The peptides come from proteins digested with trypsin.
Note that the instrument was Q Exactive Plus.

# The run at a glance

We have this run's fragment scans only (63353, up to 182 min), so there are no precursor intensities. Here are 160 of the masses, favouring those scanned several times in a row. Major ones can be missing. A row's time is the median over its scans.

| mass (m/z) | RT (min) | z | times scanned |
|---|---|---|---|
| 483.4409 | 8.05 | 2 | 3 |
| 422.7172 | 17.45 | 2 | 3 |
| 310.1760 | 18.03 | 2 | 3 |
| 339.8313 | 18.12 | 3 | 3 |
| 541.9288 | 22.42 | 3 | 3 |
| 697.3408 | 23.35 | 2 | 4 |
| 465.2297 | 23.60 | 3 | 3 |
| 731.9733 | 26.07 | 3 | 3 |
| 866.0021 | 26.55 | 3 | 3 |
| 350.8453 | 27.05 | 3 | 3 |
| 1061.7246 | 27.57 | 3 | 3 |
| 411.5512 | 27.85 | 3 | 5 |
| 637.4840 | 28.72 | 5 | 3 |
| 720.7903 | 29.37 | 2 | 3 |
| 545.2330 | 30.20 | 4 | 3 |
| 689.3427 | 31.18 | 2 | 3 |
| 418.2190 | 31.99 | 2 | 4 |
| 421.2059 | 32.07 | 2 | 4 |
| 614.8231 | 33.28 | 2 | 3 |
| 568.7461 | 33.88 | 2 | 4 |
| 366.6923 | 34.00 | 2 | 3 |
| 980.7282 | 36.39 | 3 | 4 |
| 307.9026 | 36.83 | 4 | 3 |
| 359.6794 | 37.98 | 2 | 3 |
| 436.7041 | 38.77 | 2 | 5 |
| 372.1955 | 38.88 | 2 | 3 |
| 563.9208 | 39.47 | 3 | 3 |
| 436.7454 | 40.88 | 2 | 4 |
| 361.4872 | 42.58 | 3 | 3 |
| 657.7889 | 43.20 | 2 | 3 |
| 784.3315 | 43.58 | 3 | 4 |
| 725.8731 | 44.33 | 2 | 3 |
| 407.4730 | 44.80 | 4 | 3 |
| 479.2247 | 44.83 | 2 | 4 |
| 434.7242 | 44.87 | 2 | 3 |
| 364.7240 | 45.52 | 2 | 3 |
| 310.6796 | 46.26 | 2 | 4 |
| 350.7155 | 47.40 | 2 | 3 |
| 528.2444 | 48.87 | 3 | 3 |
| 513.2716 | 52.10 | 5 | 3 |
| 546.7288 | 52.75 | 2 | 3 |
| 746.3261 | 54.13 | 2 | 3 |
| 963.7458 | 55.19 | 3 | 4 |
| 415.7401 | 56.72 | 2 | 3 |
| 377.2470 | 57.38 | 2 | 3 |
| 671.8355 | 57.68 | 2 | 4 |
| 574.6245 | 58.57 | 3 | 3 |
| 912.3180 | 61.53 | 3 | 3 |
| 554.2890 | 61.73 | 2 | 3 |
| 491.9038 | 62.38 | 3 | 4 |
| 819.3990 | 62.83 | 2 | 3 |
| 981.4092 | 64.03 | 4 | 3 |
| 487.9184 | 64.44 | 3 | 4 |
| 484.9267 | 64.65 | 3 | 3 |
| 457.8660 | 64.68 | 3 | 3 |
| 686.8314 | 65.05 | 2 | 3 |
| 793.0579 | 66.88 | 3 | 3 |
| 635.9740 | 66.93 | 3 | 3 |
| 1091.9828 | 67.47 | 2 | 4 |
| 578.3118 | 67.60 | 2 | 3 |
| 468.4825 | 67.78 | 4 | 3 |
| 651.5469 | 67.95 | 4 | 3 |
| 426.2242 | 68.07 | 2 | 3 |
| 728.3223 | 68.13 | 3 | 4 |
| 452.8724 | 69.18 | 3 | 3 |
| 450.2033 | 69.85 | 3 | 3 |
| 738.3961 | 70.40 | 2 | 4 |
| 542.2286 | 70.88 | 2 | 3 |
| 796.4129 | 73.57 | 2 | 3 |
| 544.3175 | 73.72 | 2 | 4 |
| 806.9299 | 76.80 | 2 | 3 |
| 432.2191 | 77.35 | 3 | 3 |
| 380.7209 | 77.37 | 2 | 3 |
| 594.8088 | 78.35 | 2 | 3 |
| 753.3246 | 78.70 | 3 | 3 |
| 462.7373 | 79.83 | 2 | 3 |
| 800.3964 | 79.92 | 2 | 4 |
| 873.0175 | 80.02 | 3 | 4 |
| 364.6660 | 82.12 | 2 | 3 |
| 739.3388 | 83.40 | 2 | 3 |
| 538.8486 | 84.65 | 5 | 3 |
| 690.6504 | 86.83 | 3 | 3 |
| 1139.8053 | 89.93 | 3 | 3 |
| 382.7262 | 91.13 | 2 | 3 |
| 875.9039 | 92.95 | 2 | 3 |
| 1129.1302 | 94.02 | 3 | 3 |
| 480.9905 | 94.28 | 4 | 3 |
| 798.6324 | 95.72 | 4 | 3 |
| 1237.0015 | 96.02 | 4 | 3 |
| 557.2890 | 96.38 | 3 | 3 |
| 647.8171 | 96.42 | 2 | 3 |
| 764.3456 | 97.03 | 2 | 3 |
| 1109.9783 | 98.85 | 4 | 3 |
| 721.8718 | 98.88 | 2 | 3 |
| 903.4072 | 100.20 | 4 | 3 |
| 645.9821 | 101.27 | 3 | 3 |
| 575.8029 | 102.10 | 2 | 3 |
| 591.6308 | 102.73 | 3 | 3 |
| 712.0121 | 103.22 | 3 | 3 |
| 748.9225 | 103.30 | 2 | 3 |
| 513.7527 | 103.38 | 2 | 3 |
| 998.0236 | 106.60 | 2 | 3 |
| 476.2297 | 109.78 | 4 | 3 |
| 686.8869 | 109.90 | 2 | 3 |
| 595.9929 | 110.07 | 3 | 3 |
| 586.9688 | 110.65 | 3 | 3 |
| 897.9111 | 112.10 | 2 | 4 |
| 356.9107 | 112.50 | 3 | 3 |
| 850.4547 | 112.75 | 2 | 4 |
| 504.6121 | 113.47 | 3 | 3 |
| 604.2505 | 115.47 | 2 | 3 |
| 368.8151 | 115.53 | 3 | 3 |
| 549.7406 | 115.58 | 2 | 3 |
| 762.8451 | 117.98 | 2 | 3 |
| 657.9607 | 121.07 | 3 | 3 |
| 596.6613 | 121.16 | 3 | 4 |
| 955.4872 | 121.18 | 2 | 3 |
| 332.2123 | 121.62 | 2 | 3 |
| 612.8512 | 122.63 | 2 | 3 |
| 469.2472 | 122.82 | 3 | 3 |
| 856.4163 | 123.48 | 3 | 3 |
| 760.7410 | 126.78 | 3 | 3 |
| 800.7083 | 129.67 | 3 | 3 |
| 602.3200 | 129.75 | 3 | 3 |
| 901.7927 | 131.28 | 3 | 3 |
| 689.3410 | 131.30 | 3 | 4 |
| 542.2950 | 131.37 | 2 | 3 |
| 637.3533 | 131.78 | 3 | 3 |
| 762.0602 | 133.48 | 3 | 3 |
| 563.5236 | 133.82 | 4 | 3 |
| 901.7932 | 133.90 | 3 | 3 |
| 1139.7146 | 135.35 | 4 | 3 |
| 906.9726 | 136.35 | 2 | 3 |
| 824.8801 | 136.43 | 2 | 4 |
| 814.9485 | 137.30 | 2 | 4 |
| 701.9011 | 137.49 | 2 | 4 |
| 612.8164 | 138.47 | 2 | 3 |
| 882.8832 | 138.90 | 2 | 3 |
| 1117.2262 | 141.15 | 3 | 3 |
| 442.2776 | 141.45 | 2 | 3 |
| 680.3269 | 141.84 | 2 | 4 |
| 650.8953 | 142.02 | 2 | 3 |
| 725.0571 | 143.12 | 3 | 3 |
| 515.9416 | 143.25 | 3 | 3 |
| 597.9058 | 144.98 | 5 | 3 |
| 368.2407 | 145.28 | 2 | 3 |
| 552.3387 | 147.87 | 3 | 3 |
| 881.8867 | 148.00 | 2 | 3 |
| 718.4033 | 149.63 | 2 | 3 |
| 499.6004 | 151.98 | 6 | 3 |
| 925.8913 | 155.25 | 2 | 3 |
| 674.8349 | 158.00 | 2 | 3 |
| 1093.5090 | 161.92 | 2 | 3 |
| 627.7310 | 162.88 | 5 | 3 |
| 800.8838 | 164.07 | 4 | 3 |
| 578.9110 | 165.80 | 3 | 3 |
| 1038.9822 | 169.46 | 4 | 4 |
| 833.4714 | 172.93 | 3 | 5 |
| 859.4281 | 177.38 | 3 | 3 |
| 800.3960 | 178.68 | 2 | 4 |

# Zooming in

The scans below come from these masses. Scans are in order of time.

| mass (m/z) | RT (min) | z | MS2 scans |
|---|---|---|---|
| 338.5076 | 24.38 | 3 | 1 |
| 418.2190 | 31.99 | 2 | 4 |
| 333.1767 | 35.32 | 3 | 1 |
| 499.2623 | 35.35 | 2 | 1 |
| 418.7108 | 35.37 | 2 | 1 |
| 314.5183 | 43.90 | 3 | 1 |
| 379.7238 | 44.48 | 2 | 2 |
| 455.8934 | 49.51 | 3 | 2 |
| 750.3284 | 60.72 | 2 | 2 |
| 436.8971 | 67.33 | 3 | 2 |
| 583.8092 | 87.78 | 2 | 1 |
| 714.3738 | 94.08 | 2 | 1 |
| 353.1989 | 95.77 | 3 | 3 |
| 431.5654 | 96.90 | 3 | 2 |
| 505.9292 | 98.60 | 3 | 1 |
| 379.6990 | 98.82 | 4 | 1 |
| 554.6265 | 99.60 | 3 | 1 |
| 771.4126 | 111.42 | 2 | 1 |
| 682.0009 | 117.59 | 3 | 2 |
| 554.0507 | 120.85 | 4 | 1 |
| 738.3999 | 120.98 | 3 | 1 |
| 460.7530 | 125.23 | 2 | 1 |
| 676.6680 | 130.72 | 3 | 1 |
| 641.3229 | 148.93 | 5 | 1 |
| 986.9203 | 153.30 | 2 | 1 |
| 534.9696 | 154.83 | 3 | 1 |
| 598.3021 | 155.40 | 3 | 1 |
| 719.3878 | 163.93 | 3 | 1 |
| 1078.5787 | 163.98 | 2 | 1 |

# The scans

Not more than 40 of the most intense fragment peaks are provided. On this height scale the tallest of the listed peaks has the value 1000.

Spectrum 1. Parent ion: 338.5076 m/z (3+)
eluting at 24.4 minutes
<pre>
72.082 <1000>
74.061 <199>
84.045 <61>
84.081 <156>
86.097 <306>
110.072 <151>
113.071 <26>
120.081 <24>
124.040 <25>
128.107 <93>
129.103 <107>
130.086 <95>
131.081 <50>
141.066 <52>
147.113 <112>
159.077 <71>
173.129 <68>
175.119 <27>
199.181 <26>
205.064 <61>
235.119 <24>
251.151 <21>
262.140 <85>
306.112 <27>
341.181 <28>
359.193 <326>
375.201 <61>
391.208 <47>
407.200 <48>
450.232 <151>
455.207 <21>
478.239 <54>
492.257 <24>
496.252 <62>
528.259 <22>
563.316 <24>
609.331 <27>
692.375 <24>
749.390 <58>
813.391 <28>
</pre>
Candidates, best first: {"VTGM[Oxidation]LHPDK": "confident"}
Explained peaks: 72.082 is immonium V; 359.193 is y(3); 86.097 is immonium L/I; 74.061 is y(1)++; 84.081 is immonium K-NH3; 110.072 is immonium H; 147.113 is y(1); 129.103 is y(1)-H2O; 130.086 is y(1)-NH3; 262.140 is y(2); 159.077 is internal TG; 173.129 is a(2); 496.252 is y(4); 205.064 is internal GM[Oxidation]; 375.201 is y(7)-CH4SO++; 749.390 is y(7)-CH4SO; 478.239 is y(4)-H2O; 141.066 is internal TG-H2O; 131.081 is internal TG-CO; 407.200 is y(7)++; 813.391 is y(7); 341.181 is y(3)-H2O; 609.331 is y(5); 306.112 is internal TGM[Oxidation]; 235.119 is internal HP; 692.375 is y(6)-CH4SO; 251.151 is internal LH; 455.207 is internal GM[Oxidation]LH

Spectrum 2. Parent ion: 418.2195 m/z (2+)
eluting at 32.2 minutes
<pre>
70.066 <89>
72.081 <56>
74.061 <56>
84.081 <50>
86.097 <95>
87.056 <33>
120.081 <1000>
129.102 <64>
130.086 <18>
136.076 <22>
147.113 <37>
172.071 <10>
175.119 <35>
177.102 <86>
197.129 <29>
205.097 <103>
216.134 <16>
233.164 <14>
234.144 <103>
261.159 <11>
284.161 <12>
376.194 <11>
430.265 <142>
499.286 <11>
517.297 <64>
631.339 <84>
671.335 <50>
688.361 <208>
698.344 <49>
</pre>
Candidates, best first: {"FGNSPVSK": "confident"}
Explained peaks: 120.081 is immonium F; 688.361 is y(7); 430.265 is y(4); 234.144 is y(2); 205.097 is b(2); 70.066 is immonium P; 177.102 is a(2); 631.339 is y(6); 517.297 is y(5); 129.102 is y(1)-H2O; 72.081 is immonium V; 84.081 is immonium K-NH3; 671.335 is y(7)-NH3; 147.113 is y(1); 87.056 is immonium N; 197.129 is internal PV; 130.086 is y(1)-NH3; 216.134 is y(2)-H2O; 284.161 is internal SPV; 499.286 is y(5)-H2O; 172.071 is internal GN

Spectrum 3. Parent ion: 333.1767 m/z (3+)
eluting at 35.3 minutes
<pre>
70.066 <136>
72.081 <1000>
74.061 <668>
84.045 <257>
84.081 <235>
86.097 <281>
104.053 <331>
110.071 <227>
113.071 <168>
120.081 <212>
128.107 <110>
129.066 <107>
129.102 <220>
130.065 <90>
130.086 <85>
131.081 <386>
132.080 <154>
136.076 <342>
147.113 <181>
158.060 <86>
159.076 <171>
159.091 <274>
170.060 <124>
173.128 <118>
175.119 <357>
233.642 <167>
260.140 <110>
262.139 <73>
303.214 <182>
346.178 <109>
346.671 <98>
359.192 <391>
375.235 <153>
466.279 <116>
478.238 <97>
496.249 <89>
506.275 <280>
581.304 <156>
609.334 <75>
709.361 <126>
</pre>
Against scan 1, this peptide measures about 15.99 Da lighter. Shared peaks include scan 1's y(1), y(1)++, y(2), y(3), y(4) and y(5).
Candidates, best first: {"VTGMLHPDK": "confident"}
Explained peaks: 72.081 is immonium V; 74.061 is y(1)++; 359.192 is y(3); 131.081 is internal TG-CO; 104.053 is immonium M; 86.097 is immonium L/I; 84.081 is immonium K-NH3; 110.071 is immonium H; 129.102 is y(1)-H2O; 147.113 is y(1); 159.076 is internal TG; 70.066 is immonium P; 173.128 is a(2); 478.238 is y(4)-H2O; 496.249 is y(4); 130.086 is y(1)-NH3; 609.334 is y(5); 262.139 is y(2)

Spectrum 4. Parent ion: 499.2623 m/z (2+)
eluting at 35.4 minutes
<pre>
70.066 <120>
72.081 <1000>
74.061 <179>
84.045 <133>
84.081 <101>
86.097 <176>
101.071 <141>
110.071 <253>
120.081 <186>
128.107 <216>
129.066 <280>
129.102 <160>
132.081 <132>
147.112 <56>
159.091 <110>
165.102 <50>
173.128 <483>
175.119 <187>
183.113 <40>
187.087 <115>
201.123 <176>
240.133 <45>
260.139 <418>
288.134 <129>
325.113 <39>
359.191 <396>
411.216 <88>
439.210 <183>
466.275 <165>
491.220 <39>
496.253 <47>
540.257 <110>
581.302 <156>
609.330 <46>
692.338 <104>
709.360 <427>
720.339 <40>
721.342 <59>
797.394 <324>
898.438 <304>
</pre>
The same neutral mass as scan 3, in a different charge state and at about the same time. Recurring here: that scan's y(1), y(3), y(4) and y(5).
Candidates, best first: {"VTGMLHPDK": "confident"}
Explained peaks: 72.081 is immonium V; 173.128 is a(2); 359.191 is y(3); 797.394 is y(7); 898.438 is y(8); 110.071 is immonium H; 439.210 is internal GMLH; 74.061 is immonium T; 86.097 is immonium L/I; 201.123 is b(2); 129.102 is y(1)-H2O; 70.066 is immonium P; 84.081 is immonium K-NH3; 147.112 is y(1); 496.253 is y(4); 609.330 is y(5); 240.133 is b(3)-H2O; 183.113 is b(2)-H2O

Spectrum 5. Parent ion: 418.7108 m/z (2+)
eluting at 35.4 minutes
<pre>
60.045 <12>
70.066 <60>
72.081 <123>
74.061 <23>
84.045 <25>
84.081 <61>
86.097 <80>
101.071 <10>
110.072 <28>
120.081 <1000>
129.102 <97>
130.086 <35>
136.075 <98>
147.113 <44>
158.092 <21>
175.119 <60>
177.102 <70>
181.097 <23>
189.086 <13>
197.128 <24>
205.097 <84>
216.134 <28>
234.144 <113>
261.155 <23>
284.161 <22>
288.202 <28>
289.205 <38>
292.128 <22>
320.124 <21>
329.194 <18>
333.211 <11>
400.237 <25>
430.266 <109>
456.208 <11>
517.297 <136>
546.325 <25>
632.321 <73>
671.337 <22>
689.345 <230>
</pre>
Against scan 2, the neutral mass is about 0.98 Da heavier. The peaks in common include scan 2's b(2), y(1), y(2), y(4) and y(5). Shifted by that mass: that scan's y(6) to 632.321, y(7) to 689.345.
Candidates, best first: {"FGN[Deamidated]SPVSK": "confident"}
Explained peaks: 120.081 is immonium F; 689.345 is y(7); 517.297 is y(5); 72.081 is immonium V; 234.144 is y(2); 430.266 is y(4); 129.102 is y(1)-H2O; 205.097 is b(2); 632.321 is y(6); 177.102 is a(2); 84.081 is immonium K-NH3; 70.066 is immonium P; 147.113 is y(1); 130.086 is y(1)-NH3; 216.134 is y(2)-H2O; 197.128 is internal PV; 292.128 is a(3); 284.161 is internal SPV; 671.337 is y(7)-H2O; 320.124 is b(3); 60.045 is immonium S; 333.211 is y(3)

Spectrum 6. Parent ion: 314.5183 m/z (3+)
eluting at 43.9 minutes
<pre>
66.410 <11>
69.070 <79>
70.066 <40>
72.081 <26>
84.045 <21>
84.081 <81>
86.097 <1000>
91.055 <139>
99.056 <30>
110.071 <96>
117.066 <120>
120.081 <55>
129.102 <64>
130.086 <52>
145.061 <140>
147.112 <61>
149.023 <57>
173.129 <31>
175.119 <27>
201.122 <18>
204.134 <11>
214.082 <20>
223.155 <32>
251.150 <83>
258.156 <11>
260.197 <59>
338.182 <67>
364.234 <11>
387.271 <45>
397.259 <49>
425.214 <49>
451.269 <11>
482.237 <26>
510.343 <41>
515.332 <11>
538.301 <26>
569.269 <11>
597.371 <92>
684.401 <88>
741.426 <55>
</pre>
Candidates, best first: {"ISGSSLHIK": "confident"}
Explained peaks: 86.097 is immonium L/I; 145.061 is internal SG; 117.066 is internal SG-CO; 110.071 is immonium H; 597.371 is y(5); 684.401 is y(6); 251.150 is internal LH; 84.081 is immonium K-NH3; 338.182 is internal SLH; 129.102 is y(1)-H2O; 147.112 is y(1); 260.197 is y(2); 741.426 is y(7); 130.086 is y(1)-NH3; 425.214 is internal SSLH; 397.259 is y(3); 510.343 is y(4); 223.155 is internal LH-CO; 173.129 is a(2); 201.122 is b(2); 451.269 is internal SLHI; 364.234 is internal LHI

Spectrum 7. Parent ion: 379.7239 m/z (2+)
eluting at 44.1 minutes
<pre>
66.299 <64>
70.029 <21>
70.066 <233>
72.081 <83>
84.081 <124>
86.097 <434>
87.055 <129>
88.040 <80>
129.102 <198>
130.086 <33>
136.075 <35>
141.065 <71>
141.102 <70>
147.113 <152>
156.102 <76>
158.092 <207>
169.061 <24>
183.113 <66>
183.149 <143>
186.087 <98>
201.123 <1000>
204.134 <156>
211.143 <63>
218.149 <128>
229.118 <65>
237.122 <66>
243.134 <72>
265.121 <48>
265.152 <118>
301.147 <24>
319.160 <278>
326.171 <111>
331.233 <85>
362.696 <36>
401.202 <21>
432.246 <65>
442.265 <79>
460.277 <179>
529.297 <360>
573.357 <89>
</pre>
Candidates, best first: {"NAIELAK": "confident"}
Explained peaks: 201.123 is y(2)-NH3; 86.097 is immonium L/I; 158.092 is a(2); 129.102 is y(1)-H2O; 460.277 is y(4); 147.113 is y(1); 87.055 is a(1); 218.149 is y(2); 84.081 is immonium K-NH3; 186.087 is b(2); 573.357 is y(5); 331.233 is y(3); 442.265 is y(4)-H2O; 243.134 is internal IE; 130.086 is y(1)-NH3; 169.061 is b(2)-NH3
Probable second peptide in the scan: DIPIDGK, 2+, precursor 379.21. Ions: 204.134 is y(2); 229.118 is b(2); 319.160 is y(3); 326.171 is b(3); 432.246 is y(4); 529.297 is y(5)

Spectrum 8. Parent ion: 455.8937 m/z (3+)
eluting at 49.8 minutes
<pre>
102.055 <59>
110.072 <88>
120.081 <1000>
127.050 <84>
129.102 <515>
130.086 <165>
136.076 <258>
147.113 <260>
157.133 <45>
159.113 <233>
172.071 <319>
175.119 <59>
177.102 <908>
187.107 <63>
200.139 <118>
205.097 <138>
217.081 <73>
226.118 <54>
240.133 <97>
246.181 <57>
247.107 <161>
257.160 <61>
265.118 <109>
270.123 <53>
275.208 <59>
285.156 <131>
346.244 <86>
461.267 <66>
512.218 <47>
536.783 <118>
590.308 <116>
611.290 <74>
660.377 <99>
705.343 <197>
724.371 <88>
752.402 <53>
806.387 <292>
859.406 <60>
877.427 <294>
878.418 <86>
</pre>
Candidates, best first: {"GFGNIATN[Deamidated]EDAKK": "confident"}
Explained peaks: 120.081 is immonium F; 177.102 is a(2); 129.102 is y(1)-H2O; 172.071 is internal GN; 877.427 is y(8); 806.387 is y(7); 147.113 is y(1); 705.343 is y(6); 130.086 is y(1)-NH3; 205.097 is b(2); 285.156 is internal GNI; 200.139 is internal AK; 590.308 is y(5); 346.244 is y(3); 217.081 is internal TN[Deamidated]; 461.267 is y(4); 859.406 is y(8)-H2O; 275.208 is y(2); 102.055 is immonium E

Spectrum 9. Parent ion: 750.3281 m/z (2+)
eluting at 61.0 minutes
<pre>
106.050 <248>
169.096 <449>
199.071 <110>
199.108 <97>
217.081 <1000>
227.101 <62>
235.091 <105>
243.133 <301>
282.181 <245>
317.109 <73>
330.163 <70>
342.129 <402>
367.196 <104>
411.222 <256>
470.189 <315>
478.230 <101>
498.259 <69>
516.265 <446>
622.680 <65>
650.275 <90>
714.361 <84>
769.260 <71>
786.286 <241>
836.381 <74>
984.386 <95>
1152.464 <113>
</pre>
Candidates, best first: {"DSNPEDQPTPAIES": "fairly confident"}
Explained peaks: 217.081 is y(2)-H2O; 169.096 is internal PA; 516.265 is y(5); 342.129 is internal PED; 470.189 is internal PEDQ; 243.133 is internal IE; 411.222 is internal PAIE; 106.050 is y(1); 282.181 is internal PAI; 786.286 is b(7); 1152.464 is b(11); 235.091 is y(2); 367.196 is internal PTPA; 199.108 is internal PT; 984.386 is b(9); 714.361 is y(7); 317.109 is b(3); 769.260 is b(7)-NH3; 330.163 is y(3)-H2O; 498.259 is y(5)-H2O; 227.101 is internal PE

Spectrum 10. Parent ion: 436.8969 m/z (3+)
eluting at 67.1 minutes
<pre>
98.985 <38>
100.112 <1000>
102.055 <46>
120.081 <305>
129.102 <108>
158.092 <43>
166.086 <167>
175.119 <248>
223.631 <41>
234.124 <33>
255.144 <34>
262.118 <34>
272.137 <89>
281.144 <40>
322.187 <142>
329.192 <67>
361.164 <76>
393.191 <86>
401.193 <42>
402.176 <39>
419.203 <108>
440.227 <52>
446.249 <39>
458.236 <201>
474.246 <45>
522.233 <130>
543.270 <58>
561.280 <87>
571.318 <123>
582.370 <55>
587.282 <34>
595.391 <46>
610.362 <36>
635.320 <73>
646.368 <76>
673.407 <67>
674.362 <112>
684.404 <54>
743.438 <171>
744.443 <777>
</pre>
Candidates, best first: {"RGM[Oxidation]ISLLEAM[Oxidation]R": "confident"}
Explained peaks: 175.119 is y(1); 458.236 is y(4)-CH4SO; 522.233 is y(4); 571.318 is y(5)-CH4SO; 674.362 is b(6); 272.137 is b(5)-H2O++; 561.280 is b(5); 393.191 is y(3); 646.368 is a(6); 361.164 is b(3); 635.320 is y(5); 329.192 is y(3)-CH4SO; 543.270 is b(5)-H2O; 684.404 is y(6)-CH4SO; 102.055 is immonium E; 474.246 is b(4); 158.092 is y(1)-NH3; 281.144 is b(5)++; 610.362 is b(6)-CH4SO

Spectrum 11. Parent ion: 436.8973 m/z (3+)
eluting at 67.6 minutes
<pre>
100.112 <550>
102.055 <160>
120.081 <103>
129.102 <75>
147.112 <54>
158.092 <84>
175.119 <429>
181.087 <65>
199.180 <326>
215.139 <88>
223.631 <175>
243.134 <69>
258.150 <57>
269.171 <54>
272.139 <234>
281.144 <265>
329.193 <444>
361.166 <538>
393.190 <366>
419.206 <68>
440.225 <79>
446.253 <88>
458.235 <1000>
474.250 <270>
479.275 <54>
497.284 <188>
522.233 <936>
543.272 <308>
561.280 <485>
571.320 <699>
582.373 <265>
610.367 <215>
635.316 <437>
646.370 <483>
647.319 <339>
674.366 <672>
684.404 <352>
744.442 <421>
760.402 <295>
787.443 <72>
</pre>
The same precursor as scan 10. Recurring here: scan 10's b(4), b(5), b(5)++, b(6), y(1), y(3), y(4) and y(5).
Candidates, best first: {"RGM[Oxidation]ISLLEAM[Oxidation]R": "confident"}
Explained peaks: 458.235 is y(4)-CH4SO; 522.233 is y(4); 571.320 is y(5)-CH4SO; 674.366 is b(6); 361.166 is b(3); 561.280 is b(5); 646.370 is a(6); 329.193 is y(3)-CH4SO; 635.316 is y(5); 175.119 is y(1); 393.190 is y(3); 684.404 is y(6)-CH4SO; 543.272 is b(5)-H2O; 474.250 is b(4); 281.144 is b(5)++; 272.139 is b(5)-H2O++; 610.367 is b(6)-CH4SO; 497.284 is b(5)-CH4SO; 102.055 is immonium E; 215.139 is internal LE-CO; 446.253 is a(4); 158.092 is y(1)-NH3; 787.443 is b(7); 243.134 is internal LE; 181.087 is b(3)++

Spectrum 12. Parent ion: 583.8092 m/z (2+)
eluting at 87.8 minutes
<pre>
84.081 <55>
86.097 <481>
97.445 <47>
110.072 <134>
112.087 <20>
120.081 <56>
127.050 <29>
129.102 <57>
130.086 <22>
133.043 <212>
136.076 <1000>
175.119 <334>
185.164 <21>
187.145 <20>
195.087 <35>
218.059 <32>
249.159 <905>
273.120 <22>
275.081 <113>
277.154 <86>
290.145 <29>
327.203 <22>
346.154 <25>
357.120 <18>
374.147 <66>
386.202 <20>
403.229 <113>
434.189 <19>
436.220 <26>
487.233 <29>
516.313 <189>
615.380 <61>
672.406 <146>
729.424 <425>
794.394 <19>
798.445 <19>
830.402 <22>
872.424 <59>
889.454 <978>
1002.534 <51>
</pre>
Candidates, best first: {"YIC[Carbamidomethyl]GGVLLDR with an M+1 precursor": "confident"}
Explained peaks: 136.076 is immonium Y; 889.454 is y(8); 249.159 is a(2); 86.097 is immonium L/I; 729.424 is y(7); 175.119 is y(1); 133.043 is immonium C(cam); 516.313 is y(4); 672.406 is y(6); 403.229 is y(3); 275.081 is internal C[Carbamidomethyl]GG; 277.154 is b(2); 374.147 is internal C[Carbamidomethyl]GGV; 615.380 is y(5); 872.424 is y(8)-NH3; 1002.534 is y(9); 218.059 is internal C[Carbamidomethyl]G; 290.145 is y(2); 327.203 is internal GGVL; 273.120 is y(2)-NH3; 112.087 is immonium R-NH3; 386.202 is y(3)-NH3

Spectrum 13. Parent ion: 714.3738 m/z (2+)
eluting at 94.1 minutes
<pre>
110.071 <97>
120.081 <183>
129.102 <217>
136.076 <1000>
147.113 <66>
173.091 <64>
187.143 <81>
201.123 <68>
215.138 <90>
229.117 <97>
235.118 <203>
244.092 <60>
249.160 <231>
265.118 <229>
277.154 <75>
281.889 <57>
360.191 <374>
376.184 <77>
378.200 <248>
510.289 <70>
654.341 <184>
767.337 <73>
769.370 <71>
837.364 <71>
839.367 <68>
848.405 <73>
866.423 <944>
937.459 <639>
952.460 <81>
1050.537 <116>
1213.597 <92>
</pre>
Candidates, best first: {"LTYIAPDGSYSLK": "confident"}
Explained peaks: 136.076 is immonium Y; 866.423 is y(8); 937.459 is y(9); 360.191 is b(3)-H2O; 378.200 is b(3); 249.160 is internal YI-CO; 265.118 is internal TY; 129.102 is y(1)-H2O; 654.341 is y(6); 1050.537 is y(10); 1213.597 is y(11); 215.138 is b(2); 187.143 is a(2); 376.184 is y(7)-H2O++; 277.154 is internal YI; 848.405 is y(8)-H2O; 769.370 is y(7); 510.289 is y(4); 201.123 is internal SL; 147.113 is y(1)

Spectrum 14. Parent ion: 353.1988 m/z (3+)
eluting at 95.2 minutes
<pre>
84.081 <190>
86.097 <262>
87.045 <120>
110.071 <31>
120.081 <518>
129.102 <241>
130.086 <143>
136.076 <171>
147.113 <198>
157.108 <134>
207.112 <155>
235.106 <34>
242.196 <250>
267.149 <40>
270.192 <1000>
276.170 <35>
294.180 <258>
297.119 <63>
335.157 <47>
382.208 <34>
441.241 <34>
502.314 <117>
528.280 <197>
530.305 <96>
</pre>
Candidates, best first: {"RIPYSFFK": "confident"}
Explained peaks: 270.192 is b(2); 120.081 is immonium F; 86.097 is immonium L/I; 294.180 is y(2); 242.196 is a(2); 129.102 is y(1)-H2O; 147.113 is y(1); 528.280 is y(4); 84.081 is immonium K-NH3; 136.076 is immonium Y; 207.112 is internal SF-CO; 130.086 is y(1)-NH3; 502.314 is a(4); 530.305 is b(4); 276.170 is y(2)-H2O; 235.106 is internal SF

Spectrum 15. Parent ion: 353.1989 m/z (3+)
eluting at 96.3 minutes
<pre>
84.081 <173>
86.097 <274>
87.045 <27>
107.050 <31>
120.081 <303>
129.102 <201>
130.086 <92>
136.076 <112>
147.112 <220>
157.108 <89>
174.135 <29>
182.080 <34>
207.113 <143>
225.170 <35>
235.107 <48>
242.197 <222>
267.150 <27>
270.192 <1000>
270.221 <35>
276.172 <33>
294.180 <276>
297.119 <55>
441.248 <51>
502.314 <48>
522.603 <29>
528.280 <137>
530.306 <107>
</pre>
Same precursor as scan 14. Recurring here: that scan's b(2), b(4), y(1), y(2) and y(4).
Candidates, best first: {"RIPYSFFK": "confident"}
Explained peaks: 270.192 is b(2); 120.081 is immonium F; 294.180 is y(2); 86.097 is immonium L/I; 242.197 is a(2); 147.112 is y(1); 129.102 is y(1)-H2O; 84.081 is immonium K-NH3; 207.113 is internal SF-CO; 528.280 is y(4); 136.076 is immonium Y; 530.306 is b(4); 130.086 is y(1)-NH3; 441.248 is y(3); 235.107 is internal SF; 502.314 is a(4)

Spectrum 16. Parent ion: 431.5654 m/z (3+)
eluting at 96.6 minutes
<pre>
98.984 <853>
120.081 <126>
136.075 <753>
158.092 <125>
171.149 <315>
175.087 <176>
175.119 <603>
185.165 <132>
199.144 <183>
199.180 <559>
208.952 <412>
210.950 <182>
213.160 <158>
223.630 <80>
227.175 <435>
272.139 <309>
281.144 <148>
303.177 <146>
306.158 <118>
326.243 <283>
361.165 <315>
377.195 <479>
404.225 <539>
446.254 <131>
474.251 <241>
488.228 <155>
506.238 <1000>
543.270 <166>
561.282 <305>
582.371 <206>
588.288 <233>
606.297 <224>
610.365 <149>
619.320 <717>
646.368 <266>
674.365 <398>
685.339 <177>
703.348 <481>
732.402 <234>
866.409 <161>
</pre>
Compared with scan 10, the neutral mass is about 15.99 Da lighter. The peaks in common include that scan's b(3), b(4), b(5), b(5)++, b(6) and y(1). Shifted by that mass: that scan's y(3) to 377.195, y(4) to 506.238, y(5) to 619.320.
Candidates, best first: {"RGM[Oxidation]ISLLEAMR": "confident"}
Explained peaks: 506.238 is y(4); 619.320 is y(5); 175.119 is y(1); 199.180 is internal LL-CO; 377.195 is y(3); 227.175 is internal LL; 674.365 is b(6); 361.165 is b(3); 272.139 is b(5)-H2O++; 561.282 is b(5); 646.368 is a(6); 474.251 is b(4); 732.402 is y(6); 543.270 is b(5)-H2O; 488.228 is y(4)-H2O; 610.365 is b(6)-CH4SO; 281.144 is b(5)++; 446.254 is a(4); 158.092 is y(1)-NH3; 306.158 is y(2)

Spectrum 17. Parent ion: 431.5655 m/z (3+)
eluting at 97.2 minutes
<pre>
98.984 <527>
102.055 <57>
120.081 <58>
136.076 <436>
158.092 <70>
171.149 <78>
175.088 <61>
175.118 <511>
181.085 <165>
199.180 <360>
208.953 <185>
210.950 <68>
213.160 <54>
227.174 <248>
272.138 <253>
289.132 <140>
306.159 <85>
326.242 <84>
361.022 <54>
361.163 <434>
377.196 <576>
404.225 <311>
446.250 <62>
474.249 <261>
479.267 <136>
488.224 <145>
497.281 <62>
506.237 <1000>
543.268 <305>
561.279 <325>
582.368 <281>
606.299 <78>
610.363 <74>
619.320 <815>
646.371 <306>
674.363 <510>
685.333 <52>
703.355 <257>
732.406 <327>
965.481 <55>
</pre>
The same precursor as scan 16. Recurring here: scan 16's b(5), b(6), y(1), y(2), y(3), y(4), y(5) and y(6).
Candidates, best first: {"RGM[Oxidation]ISLLEAMR": "confident"}
Explained peaks: 506.237 is y(4); 619.320 is y(5); 377.196 is y(3); 175.118 is y(1); 674.363 is b(6); 361.163 is b(3); 199.180 is internal LL-CO; 732.406 is y(6); 561.279 is b(5); 646.371 is a(6); 543.268 is b(5)-H2O; 474.249 is b(4); 272.138 is b(5)-H2O++; 227.174 is internal LL; 181.085 is b(3)++; 488.224 is y(4)-H2O; 289.132 is y(2)-NH3; 306.159 is y(2); 610.363 is b(6)-CH4SO; 158.092 is y(1)-NH3; 446.250 is a(4); 497.281 is b(5)-CH4SO; 102.055 is immonium E

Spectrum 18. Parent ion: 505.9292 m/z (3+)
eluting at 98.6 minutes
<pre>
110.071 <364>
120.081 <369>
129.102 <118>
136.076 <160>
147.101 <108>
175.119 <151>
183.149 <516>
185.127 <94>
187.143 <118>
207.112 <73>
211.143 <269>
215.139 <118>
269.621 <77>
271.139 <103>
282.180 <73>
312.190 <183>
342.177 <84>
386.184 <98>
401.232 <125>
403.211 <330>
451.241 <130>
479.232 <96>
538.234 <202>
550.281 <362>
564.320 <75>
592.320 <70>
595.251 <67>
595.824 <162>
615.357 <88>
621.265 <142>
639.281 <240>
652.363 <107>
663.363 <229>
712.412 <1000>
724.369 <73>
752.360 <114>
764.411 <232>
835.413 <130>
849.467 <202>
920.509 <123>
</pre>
Candidates, best first: {"RHEDTLTLFPMR": "confident"}
Explained peaks: 120.081 is immonium F; 110.071 is immonium H; 550.281 is y(4); 403.211 is y(3); 639.281 is b(5); 764.411 is y(6); 663.363 is y(5); 538.234 is b(4); 175.119 is y(1); 621.265 is b(5)-H2O; 835.413 is b(7)-H2O; 187.143 is internal TL-CO; 215.139 is internal TL; 752.360 is b(6); 386.184 is y(3)-NH3; 269.621 is b(4)++; 724.369 is a(6)

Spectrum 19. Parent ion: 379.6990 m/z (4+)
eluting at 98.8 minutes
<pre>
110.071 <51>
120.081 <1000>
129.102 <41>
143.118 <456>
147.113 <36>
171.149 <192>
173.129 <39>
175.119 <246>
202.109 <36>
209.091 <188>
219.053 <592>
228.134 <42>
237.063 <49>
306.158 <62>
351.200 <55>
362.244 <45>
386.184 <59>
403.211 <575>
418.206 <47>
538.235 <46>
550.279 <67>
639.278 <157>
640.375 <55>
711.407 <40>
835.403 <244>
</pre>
Same neutral mass as scan 18, in a different charge state and at about the same time. Recurring here: scan 18's b(4), b(5), y(1), y(3) and y(4).
Candidates, best first: {"RHEDTLTLFPMR": "confident"}
Explained peaks: 120.081 is immonium F; 403.211 is y(3); 175.119 is y(1); 835.403 is b(7)-H2O; 639.278 is b(5); 550.279 is y(4); 306.158 is y(2); 386.184 is y(3)-NH3; 110.071 is immonium H; 418.206 is b(7)-H2O++; 538.235 is b(4); 202.109 is y(3)++

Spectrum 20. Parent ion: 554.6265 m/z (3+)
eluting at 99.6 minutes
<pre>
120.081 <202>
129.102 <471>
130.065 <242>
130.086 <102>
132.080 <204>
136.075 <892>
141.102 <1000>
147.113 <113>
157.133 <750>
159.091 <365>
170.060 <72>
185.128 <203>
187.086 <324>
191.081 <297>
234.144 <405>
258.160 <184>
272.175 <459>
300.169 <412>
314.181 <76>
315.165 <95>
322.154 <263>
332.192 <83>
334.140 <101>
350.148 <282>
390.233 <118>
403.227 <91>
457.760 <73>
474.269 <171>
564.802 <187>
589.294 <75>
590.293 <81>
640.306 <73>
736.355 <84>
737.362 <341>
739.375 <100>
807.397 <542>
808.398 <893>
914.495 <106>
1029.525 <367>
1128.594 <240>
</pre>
Candidates, best first: {"ALYWVN[Deamidated]GRVPDGVSK": "confident"}
Explained peaks: 136.075 is immonium Y; 157.133 is a(2); 129.102 is y(1)-H2O; 234.144 is y(2); 1029.525 is y(10); 159.091 is immonium W; 1128.594 is y(11); 185.128 is b(2); 564.802 is y(11)++; 390.233 is y(4); 147.113 is y(1); 914.495 is y(9); 130.086 is y(1)-NH3; 739.375 is y(13)++; 457.760 is y(9)++

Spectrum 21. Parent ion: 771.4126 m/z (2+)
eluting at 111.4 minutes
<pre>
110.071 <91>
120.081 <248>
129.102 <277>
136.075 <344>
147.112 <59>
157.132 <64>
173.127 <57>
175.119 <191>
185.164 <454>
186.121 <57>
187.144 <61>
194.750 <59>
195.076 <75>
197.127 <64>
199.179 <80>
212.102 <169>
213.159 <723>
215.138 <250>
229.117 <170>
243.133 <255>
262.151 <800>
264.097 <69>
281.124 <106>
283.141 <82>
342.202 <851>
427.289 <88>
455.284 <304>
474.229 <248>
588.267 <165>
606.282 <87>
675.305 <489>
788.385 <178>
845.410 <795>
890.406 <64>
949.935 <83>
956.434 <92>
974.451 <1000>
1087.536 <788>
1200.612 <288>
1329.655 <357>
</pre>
Candidates, best first: {"IVEIIEGLSNPDSR": "confident"}
Explained peaks: 974.451 is y(9); 342.202 is b(3); 262.151 is y(2); 845.410 is y(8); 1087.536 is y(10); 213.159 is b(2); 675.305 is y(6); 185.164 is a(2); 1329.655 is y(12); 455.284 is b(4); 1200.612 is y(11); 243.133 is internal EI; 215.138 is internal EI-CO; 474.229 is y(4); 175.119 is y(1); 788.385 is y(7); 229.117 is internal VE; 212.102 is internal NP; 588.267 is y(5); 956.434 is y(9)-H2O; 427.289 is a(4)

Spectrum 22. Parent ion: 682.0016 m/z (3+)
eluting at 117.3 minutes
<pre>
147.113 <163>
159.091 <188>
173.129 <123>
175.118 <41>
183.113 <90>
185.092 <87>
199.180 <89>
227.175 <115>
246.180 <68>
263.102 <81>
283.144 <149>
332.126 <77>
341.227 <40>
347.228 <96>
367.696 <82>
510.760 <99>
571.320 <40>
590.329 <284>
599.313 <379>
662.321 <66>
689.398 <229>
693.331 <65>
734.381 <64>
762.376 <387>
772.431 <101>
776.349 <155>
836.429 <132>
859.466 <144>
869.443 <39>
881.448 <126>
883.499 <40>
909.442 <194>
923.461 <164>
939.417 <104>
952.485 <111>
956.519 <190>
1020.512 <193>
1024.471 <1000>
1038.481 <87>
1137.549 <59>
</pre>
Candidates, best first: {"ALREEYFDPSM[Oxidation]VGWTVK": "confident"}
Explained peaks: 1024.471 is b(8); 762.376 is b(6); 599.313 is b(5); 590.329 is y(5); 689.398 is y(6); 909.442 is b(7); 1020.512 is y(9); 956.519 is y(9)-CH4SO; 159.091 is immonium W; 923.461 is y(8); 147.113 is y(1); 859.466 is y(8)-CH4SO; 836.429 is y(7); 881.448 is a(7); 772.431 is y(7)-CH4SO; 510.760 is y(9)++; 347.228 is y(3); 185.092 is internal PS; 263.102 is internal FD; 332.126 is internal PSM[Oxidation]; 246.180 is y(2); 734.381 is a(6); 571.320 is a(5); 341.227 is b(3)

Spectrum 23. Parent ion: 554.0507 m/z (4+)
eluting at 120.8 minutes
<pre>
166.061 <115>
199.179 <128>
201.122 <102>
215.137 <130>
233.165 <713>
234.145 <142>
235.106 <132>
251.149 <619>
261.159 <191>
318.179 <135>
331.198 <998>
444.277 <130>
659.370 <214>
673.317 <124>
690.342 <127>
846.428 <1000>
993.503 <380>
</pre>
Candidates, best first: {"IHTALDKADSFLLENTLPSK": "fairly confident"}
Explained peaks: 331.198 is y(3); 251.149 is b(2); 659.370 is y(6); 234.145 is y(2); 444.277 is y(4)

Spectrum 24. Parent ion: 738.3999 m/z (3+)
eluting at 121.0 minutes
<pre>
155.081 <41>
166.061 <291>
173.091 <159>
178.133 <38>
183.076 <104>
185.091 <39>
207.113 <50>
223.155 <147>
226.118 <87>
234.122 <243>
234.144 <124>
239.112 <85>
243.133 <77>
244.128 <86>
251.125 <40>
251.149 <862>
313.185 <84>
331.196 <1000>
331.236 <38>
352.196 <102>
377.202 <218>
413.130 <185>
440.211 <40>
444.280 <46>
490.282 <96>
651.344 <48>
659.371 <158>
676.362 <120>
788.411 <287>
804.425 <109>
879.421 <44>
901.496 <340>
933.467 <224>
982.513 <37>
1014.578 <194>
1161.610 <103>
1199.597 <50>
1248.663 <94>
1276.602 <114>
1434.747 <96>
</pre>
Same neutral mass as scan 23, in a different charge state and at about the same time. Shared peaks include scan 23's b(2), y(2), y(3), y(4) and y(6).
Candidates, best first: {"IHTALDKADSFLLENTLPSK": "confident"}
Explained peaks: 331.196 is y(3); 251.149 is b(2); 901.496 is y(8); 788.411 is y(7); 1014.578 is y(9); 173.091 is internal TA; 659.371 is y(6); 223.155 is a(2); 234.144 is y(2); 352.196 is b(3); 1434.747 is y(13); 244.128 is internal DK; 239.112 is internal HT; 313.185 is y(3)-H2O; 243.133 is internal LE; 1199.597 is b(11); 651.344 is b(6); 444.280 is y(4); 155.081 is internal TA-H2O; 185.091 is internal PS
Probable second peptide in the scan: EADDLEQWITEK, 2+, precursor 738.85. Ions: 377.202 is y(3); 490.282 is y(4); 676.362 is y(5); 804.425 is y(6); 933.467 is y(7); 1276.602 is y(10)

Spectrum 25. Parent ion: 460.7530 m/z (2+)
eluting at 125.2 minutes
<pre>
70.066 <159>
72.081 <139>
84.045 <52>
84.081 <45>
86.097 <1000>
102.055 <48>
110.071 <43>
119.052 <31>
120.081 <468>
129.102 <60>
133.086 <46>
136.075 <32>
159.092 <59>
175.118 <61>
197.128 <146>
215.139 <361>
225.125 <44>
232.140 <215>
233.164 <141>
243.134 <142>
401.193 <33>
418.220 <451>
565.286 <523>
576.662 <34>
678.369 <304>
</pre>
Candidates, best first: {"ELLFWGR": "confident"}
Explained peaks: 86.097 is immonium L/I; 565.286 is y(4); 120.081 is immonium F; 418.220 is y(3); 215.139 is a(2); 678.369 is y(5); 232.140 is y(2); 243.134 is b(2); 175.118 is y(1); 159.092 is immonium W; 84.045 is immonium E-H2O; 102.055 is a(1); 225.125 is b(2)-H2O; 401.193 is y(3)-NH3

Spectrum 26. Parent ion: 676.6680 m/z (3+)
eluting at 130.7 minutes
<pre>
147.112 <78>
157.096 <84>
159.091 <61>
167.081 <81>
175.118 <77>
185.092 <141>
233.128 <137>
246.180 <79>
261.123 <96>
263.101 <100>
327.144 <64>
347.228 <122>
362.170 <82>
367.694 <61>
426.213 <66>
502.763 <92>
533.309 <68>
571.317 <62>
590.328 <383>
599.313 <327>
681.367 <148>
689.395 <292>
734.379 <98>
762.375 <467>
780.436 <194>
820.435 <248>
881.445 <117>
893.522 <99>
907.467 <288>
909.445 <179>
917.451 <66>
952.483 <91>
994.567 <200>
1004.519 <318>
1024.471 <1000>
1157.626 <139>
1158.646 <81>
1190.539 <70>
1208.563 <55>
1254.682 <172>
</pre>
Relative to scan 22, the neutral mass is about 16.00 Da lighter. Shared peaks include scan 22's b(6), b(7), b(8), y(1), y(2), y(3), y(5) and y(6). Shifted by that mass, divided by the ion's charge: scan 22's y(7) to 820.435, y(8) to 907.467, y(9) to 1004.519, y(9)++ to 502.763.
Candidates, best first: {"ALREEYFDPSMVGWTVK": "confident"}
Explained peaks: 1024.471 is b(8); 762.375 is b(6); 590.328 is y(5); 599.313 is b(5); 1004.519 is y(9); 689.395 is y(6); 907.467 is y(8); 820.435 is y(7); 909.445 is b(7); 185.092 is internal PS; 347.228 is y(3); 881.445 is a(7); 263.101 is internal FD; 734.379 is a(6); 502.763 is y(9)++; 157.096 is internal VG; 167.081 is internal PS-H2O; 246.180 is y(2); 147.112 is y(1); 1190.539 is b(10)-H2O; 533.309 is y(4); 571.317 is a(5); 159.091 is immonium W; 1208.563 is b(10)
Probable second peptide in the scan: PPYTIVYFPVR, 2+, precursor 676.37. Ions: 175.118 is y(1); 681.367 is y(5); 780.436 is y(6); 893.522 is y(7); 994.567 is y(8); 1157.626 is y(9); 1254.682 is y(10)

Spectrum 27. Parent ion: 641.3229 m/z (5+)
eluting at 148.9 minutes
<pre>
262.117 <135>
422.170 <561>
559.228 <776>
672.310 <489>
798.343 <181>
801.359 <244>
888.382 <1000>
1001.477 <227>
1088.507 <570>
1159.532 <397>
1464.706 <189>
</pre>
Candidates, best first: {"VITAFNDGLNHLDSLKGTFASLSELHC[Carbamidomethyl]DK": "fairly confident"}
Explained peaks: 888.382 is y(7); 559.228 is y(4); 1088.507 is y(9); 422.170 is y(3); 672.310 is y(5); 1159.532 is y(10); 801.359 is y(6); 1001.477 is y(8); 1464.706 is y(13); 262.117 is internal FN

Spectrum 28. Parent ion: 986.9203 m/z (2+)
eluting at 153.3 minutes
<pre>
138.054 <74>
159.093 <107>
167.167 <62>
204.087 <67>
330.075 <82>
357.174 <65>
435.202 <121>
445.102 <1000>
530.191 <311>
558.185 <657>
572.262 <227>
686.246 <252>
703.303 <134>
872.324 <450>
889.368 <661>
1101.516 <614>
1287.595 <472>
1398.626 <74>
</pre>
Candidates, best first: {"C[Pyro-carbamidomethyl]GEDLQWLVGEMHC[Carbamidomethyl]QK": "leaning"}
Explained peaks: 445.102 is b(4); 889.368 is y(7); 558.185 is b(5); 1101.516 is y(9); 1287.595 is y(10); 872.324 is b(7); 530.191 is a(5); 686.246 is b(6); 572.262 is y(4); 703.303 is y(5); 435.202 is y(3); 159.093 is immonium W; 330.075 is b(3); 1398.626 is y(11)-NH3; 357.174 is internal DLQ

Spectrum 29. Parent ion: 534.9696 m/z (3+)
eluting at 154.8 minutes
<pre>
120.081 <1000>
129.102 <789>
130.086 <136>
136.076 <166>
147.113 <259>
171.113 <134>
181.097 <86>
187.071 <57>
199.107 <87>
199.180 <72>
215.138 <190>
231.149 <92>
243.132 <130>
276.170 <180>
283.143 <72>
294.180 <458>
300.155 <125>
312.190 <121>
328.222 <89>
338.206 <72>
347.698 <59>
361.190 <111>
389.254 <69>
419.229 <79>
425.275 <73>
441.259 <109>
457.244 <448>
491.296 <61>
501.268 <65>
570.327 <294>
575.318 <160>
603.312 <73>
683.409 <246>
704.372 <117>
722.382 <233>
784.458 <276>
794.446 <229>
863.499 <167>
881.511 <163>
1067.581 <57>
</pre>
Candidates, best first: {"FKIEGFPTLIYFK": "confident"}
Explained peaks: 120.081 is immonium F; 129.102 is y(1)-H2O; 294.180 is y(2); 457.244 is y(3); 570.327 is y(4); 784.458 is y(6); 147.113 is y(1); 683.409 is y(5); 722.382 is b(6); 215.138 is internal TL; 276.170 is b(2); 863.499 is y(7)-H2O; 136.076 is immonium Y; 881.511 is y(7); 575.318 is b(5); 130.086 is y(1)-NH3; 171.113 is internal PT-CO; 243.132 is internal IE; 300.155 is internal IEG; 312.190 is internal PTL; 704.372 is b(6)-H2O; 441.259 is y(7)++; 328.222 is internal TLI; 199.107 is internal PT; 181.097 is internal PT-H2O; 425.275 is internal PTLI; 389.254 is b(3); 501.268 is b(4)-NH3; 1067.581 is y(9)-H2O; 187.071 is internal EG

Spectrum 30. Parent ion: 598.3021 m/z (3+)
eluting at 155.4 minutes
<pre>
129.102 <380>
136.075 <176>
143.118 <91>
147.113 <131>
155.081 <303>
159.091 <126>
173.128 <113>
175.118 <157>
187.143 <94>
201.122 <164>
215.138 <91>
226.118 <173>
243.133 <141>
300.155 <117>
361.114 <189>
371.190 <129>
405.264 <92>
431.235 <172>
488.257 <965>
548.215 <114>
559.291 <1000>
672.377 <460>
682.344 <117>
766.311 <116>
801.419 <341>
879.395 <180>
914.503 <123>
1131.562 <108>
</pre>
Candidates, best first: {"EYLC[Carbamidomethyl]AEILELAGNAAR": "confident"}
Explained peaks: 559.291 is y(6); 488.257 is y(5); 672.377 is y(7); 801.419 is y(8); 361.114 is internal C[Carbamidomethyl]AE; 879.395 is b(7); 136.075 is immonium Y; 431.235 is y(4); 175.118 is y(1); 243.133 is internal EI; 371.190 is internal ELAG; 914.503 is y(9); 766.311 is b(6); 548.215 is b(4)-H2O; 215.138 is internal EI-CO

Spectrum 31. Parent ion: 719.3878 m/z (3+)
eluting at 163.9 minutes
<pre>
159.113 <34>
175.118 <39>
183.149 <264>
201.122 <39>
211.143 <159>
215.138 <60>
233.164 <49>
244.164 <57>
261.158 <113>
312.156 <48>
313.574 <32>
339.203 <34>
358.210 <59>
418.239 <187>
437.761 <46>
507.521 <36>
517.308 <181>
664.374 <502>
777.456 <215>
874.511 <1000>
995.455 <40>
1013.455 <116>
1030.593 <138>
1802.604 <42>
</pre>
Candidates, best first: {"LFFIM[Oxidation]EDTIGVPLFVGSVR": "confident"}
Explained peaks: 874.511 is y(8); 664.374 is y(6); 183.149 is internal PL-CO; 777.456 is y(7); 418.239 is y(4); 517.308 is y(5); 211.143 is internal PL; 1030.593 is y(10); 1013.455 is b(8); 261.158 is b(2); 215.138 is internal TI; 358.210 is internal PLF; 233.164 is a(2); 437.761 is y(8)++; 995.455 is b(8)-H2O; 175.118 is y(1)

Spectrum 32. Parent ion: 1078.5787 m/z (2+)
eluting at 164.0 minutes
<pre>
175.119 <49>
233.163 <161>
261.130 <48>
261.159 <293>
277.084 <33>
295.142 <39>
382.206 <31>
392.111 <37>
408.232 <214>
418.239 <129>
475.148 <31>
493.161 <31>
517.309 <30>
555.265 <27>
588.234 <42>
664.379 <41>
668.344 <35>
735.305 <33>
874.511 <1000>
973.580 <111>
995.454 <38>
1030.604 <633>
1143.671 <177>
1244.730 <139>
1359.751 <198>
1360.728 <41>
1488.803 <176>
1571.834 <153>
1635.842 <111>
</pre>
Same neutral mass as scan 31, in a different charge state and at about the same time. Recurring here: that scan's b(2), y(1), y(4), y(5), y(6), y(8) and y(10).
Candidates, best first: {"LFFIM[Oxidation]EDTIGVPLFVGSVR": "confident"}
Explained peaks: 874.511 is y(8); 1030.604 is y(10); 261.159 is b(2); 408.232 is b(3); 1359.751 is y(13); 1143.671 is y(11); 1488.803 is y(14); 233.163 is a(2); 1571.834 is y(15)-CH4SO; 1244.730 is y(12); 418.239 is y(4); 973.580 is y(9); 1635.842 is y(15); 175.119 is y(1); 664.379 is y(6); 295.142 is internal FF; 995.454 is b(8)-H2O; 392.111 is internal M[Oxidation]ED; 668.344 is b(5); 277.084 is internal M[Oxidation]E; 493.161 is internal M[Oxidation]EDT; 517.309 is y(5); 555.265 is internal FFIM[Oxidation]

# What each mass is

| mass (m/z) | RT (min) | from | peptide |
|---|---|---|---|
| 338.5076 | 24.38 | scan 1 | VTGM[Oxidation]LHPDK |
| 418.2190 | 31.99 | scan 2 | FGNSPVSK |
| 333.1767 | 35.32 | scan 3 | VTGMLHPDK |
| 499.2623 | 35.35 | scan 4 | VTGMLHPDK |
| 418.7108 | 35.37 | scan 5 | FGN[Deamidated]SPVSK |
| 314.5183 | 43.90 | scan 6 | ISGSSLHIK |
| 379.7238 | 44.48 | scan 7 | NAIELAK |
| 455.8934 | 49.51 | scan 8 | GFGNIATN[Deamidated]EDAKK |
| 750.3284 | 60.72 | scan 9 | DSNPEDQPTPAIES |
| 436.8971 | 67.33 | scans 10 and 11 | RGM[Oxidation]ISLLEAM[Oxidation]R |
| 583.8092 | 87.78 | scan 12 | YIC[Carbamidomethyl]GGVLLDR with an M+1 precursor |
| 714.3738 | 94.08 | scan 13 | LTYIAPDGSYSLK |
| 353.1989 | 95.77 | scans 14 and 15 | RIPYSFFK |
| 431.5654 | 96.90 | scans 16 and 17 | RGM[Oxidation]ISLLEAMR |
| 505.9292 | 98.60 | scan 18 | RHEDTLTLFPMR |
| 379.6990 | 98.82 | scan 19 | RHEDTLTLFPMR |
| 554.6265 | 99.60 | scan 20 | ALYWVN[Deamidated]GRVPDGVSK |
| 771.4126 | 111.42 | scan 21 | IVEIIEGLSNPDSR |
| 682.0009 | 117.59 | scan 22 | ALREEYFDPSM[Oxidation]VGWTVK |
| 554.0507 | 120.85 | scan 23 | IHTALDKADSFLLENTLPSK |
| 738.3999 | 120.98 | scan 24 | IHTALDKADSFLLENTLPSK |
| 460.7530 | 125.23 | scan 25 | ELLFWGR |
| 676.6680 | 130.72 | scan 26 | ALREEYFDPSMVGWTVK |
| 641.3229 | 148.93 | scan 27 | VITAFNDGLNHLDSLKGTFASLSELHC[Carbamidomethyl]DK |
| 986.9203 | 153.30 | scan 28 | C[Pyro-carbamidomethyl]GEDLQWLVGEMHC[Carbamidomethyl]QK (uncertain) |
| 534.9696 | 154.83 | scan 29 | FKIEGFPTLIYFK |
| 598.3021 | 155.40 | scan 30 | EYLC[Carbamidomethyl]AEILELAGNAAR |
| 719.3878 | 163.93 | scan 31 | LFFIM[Oxidation]EDTIGVPLFVGSVR |
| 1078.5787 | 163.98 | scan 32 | LFFIM[Oxidation]EDTIGVPLFVGSVR |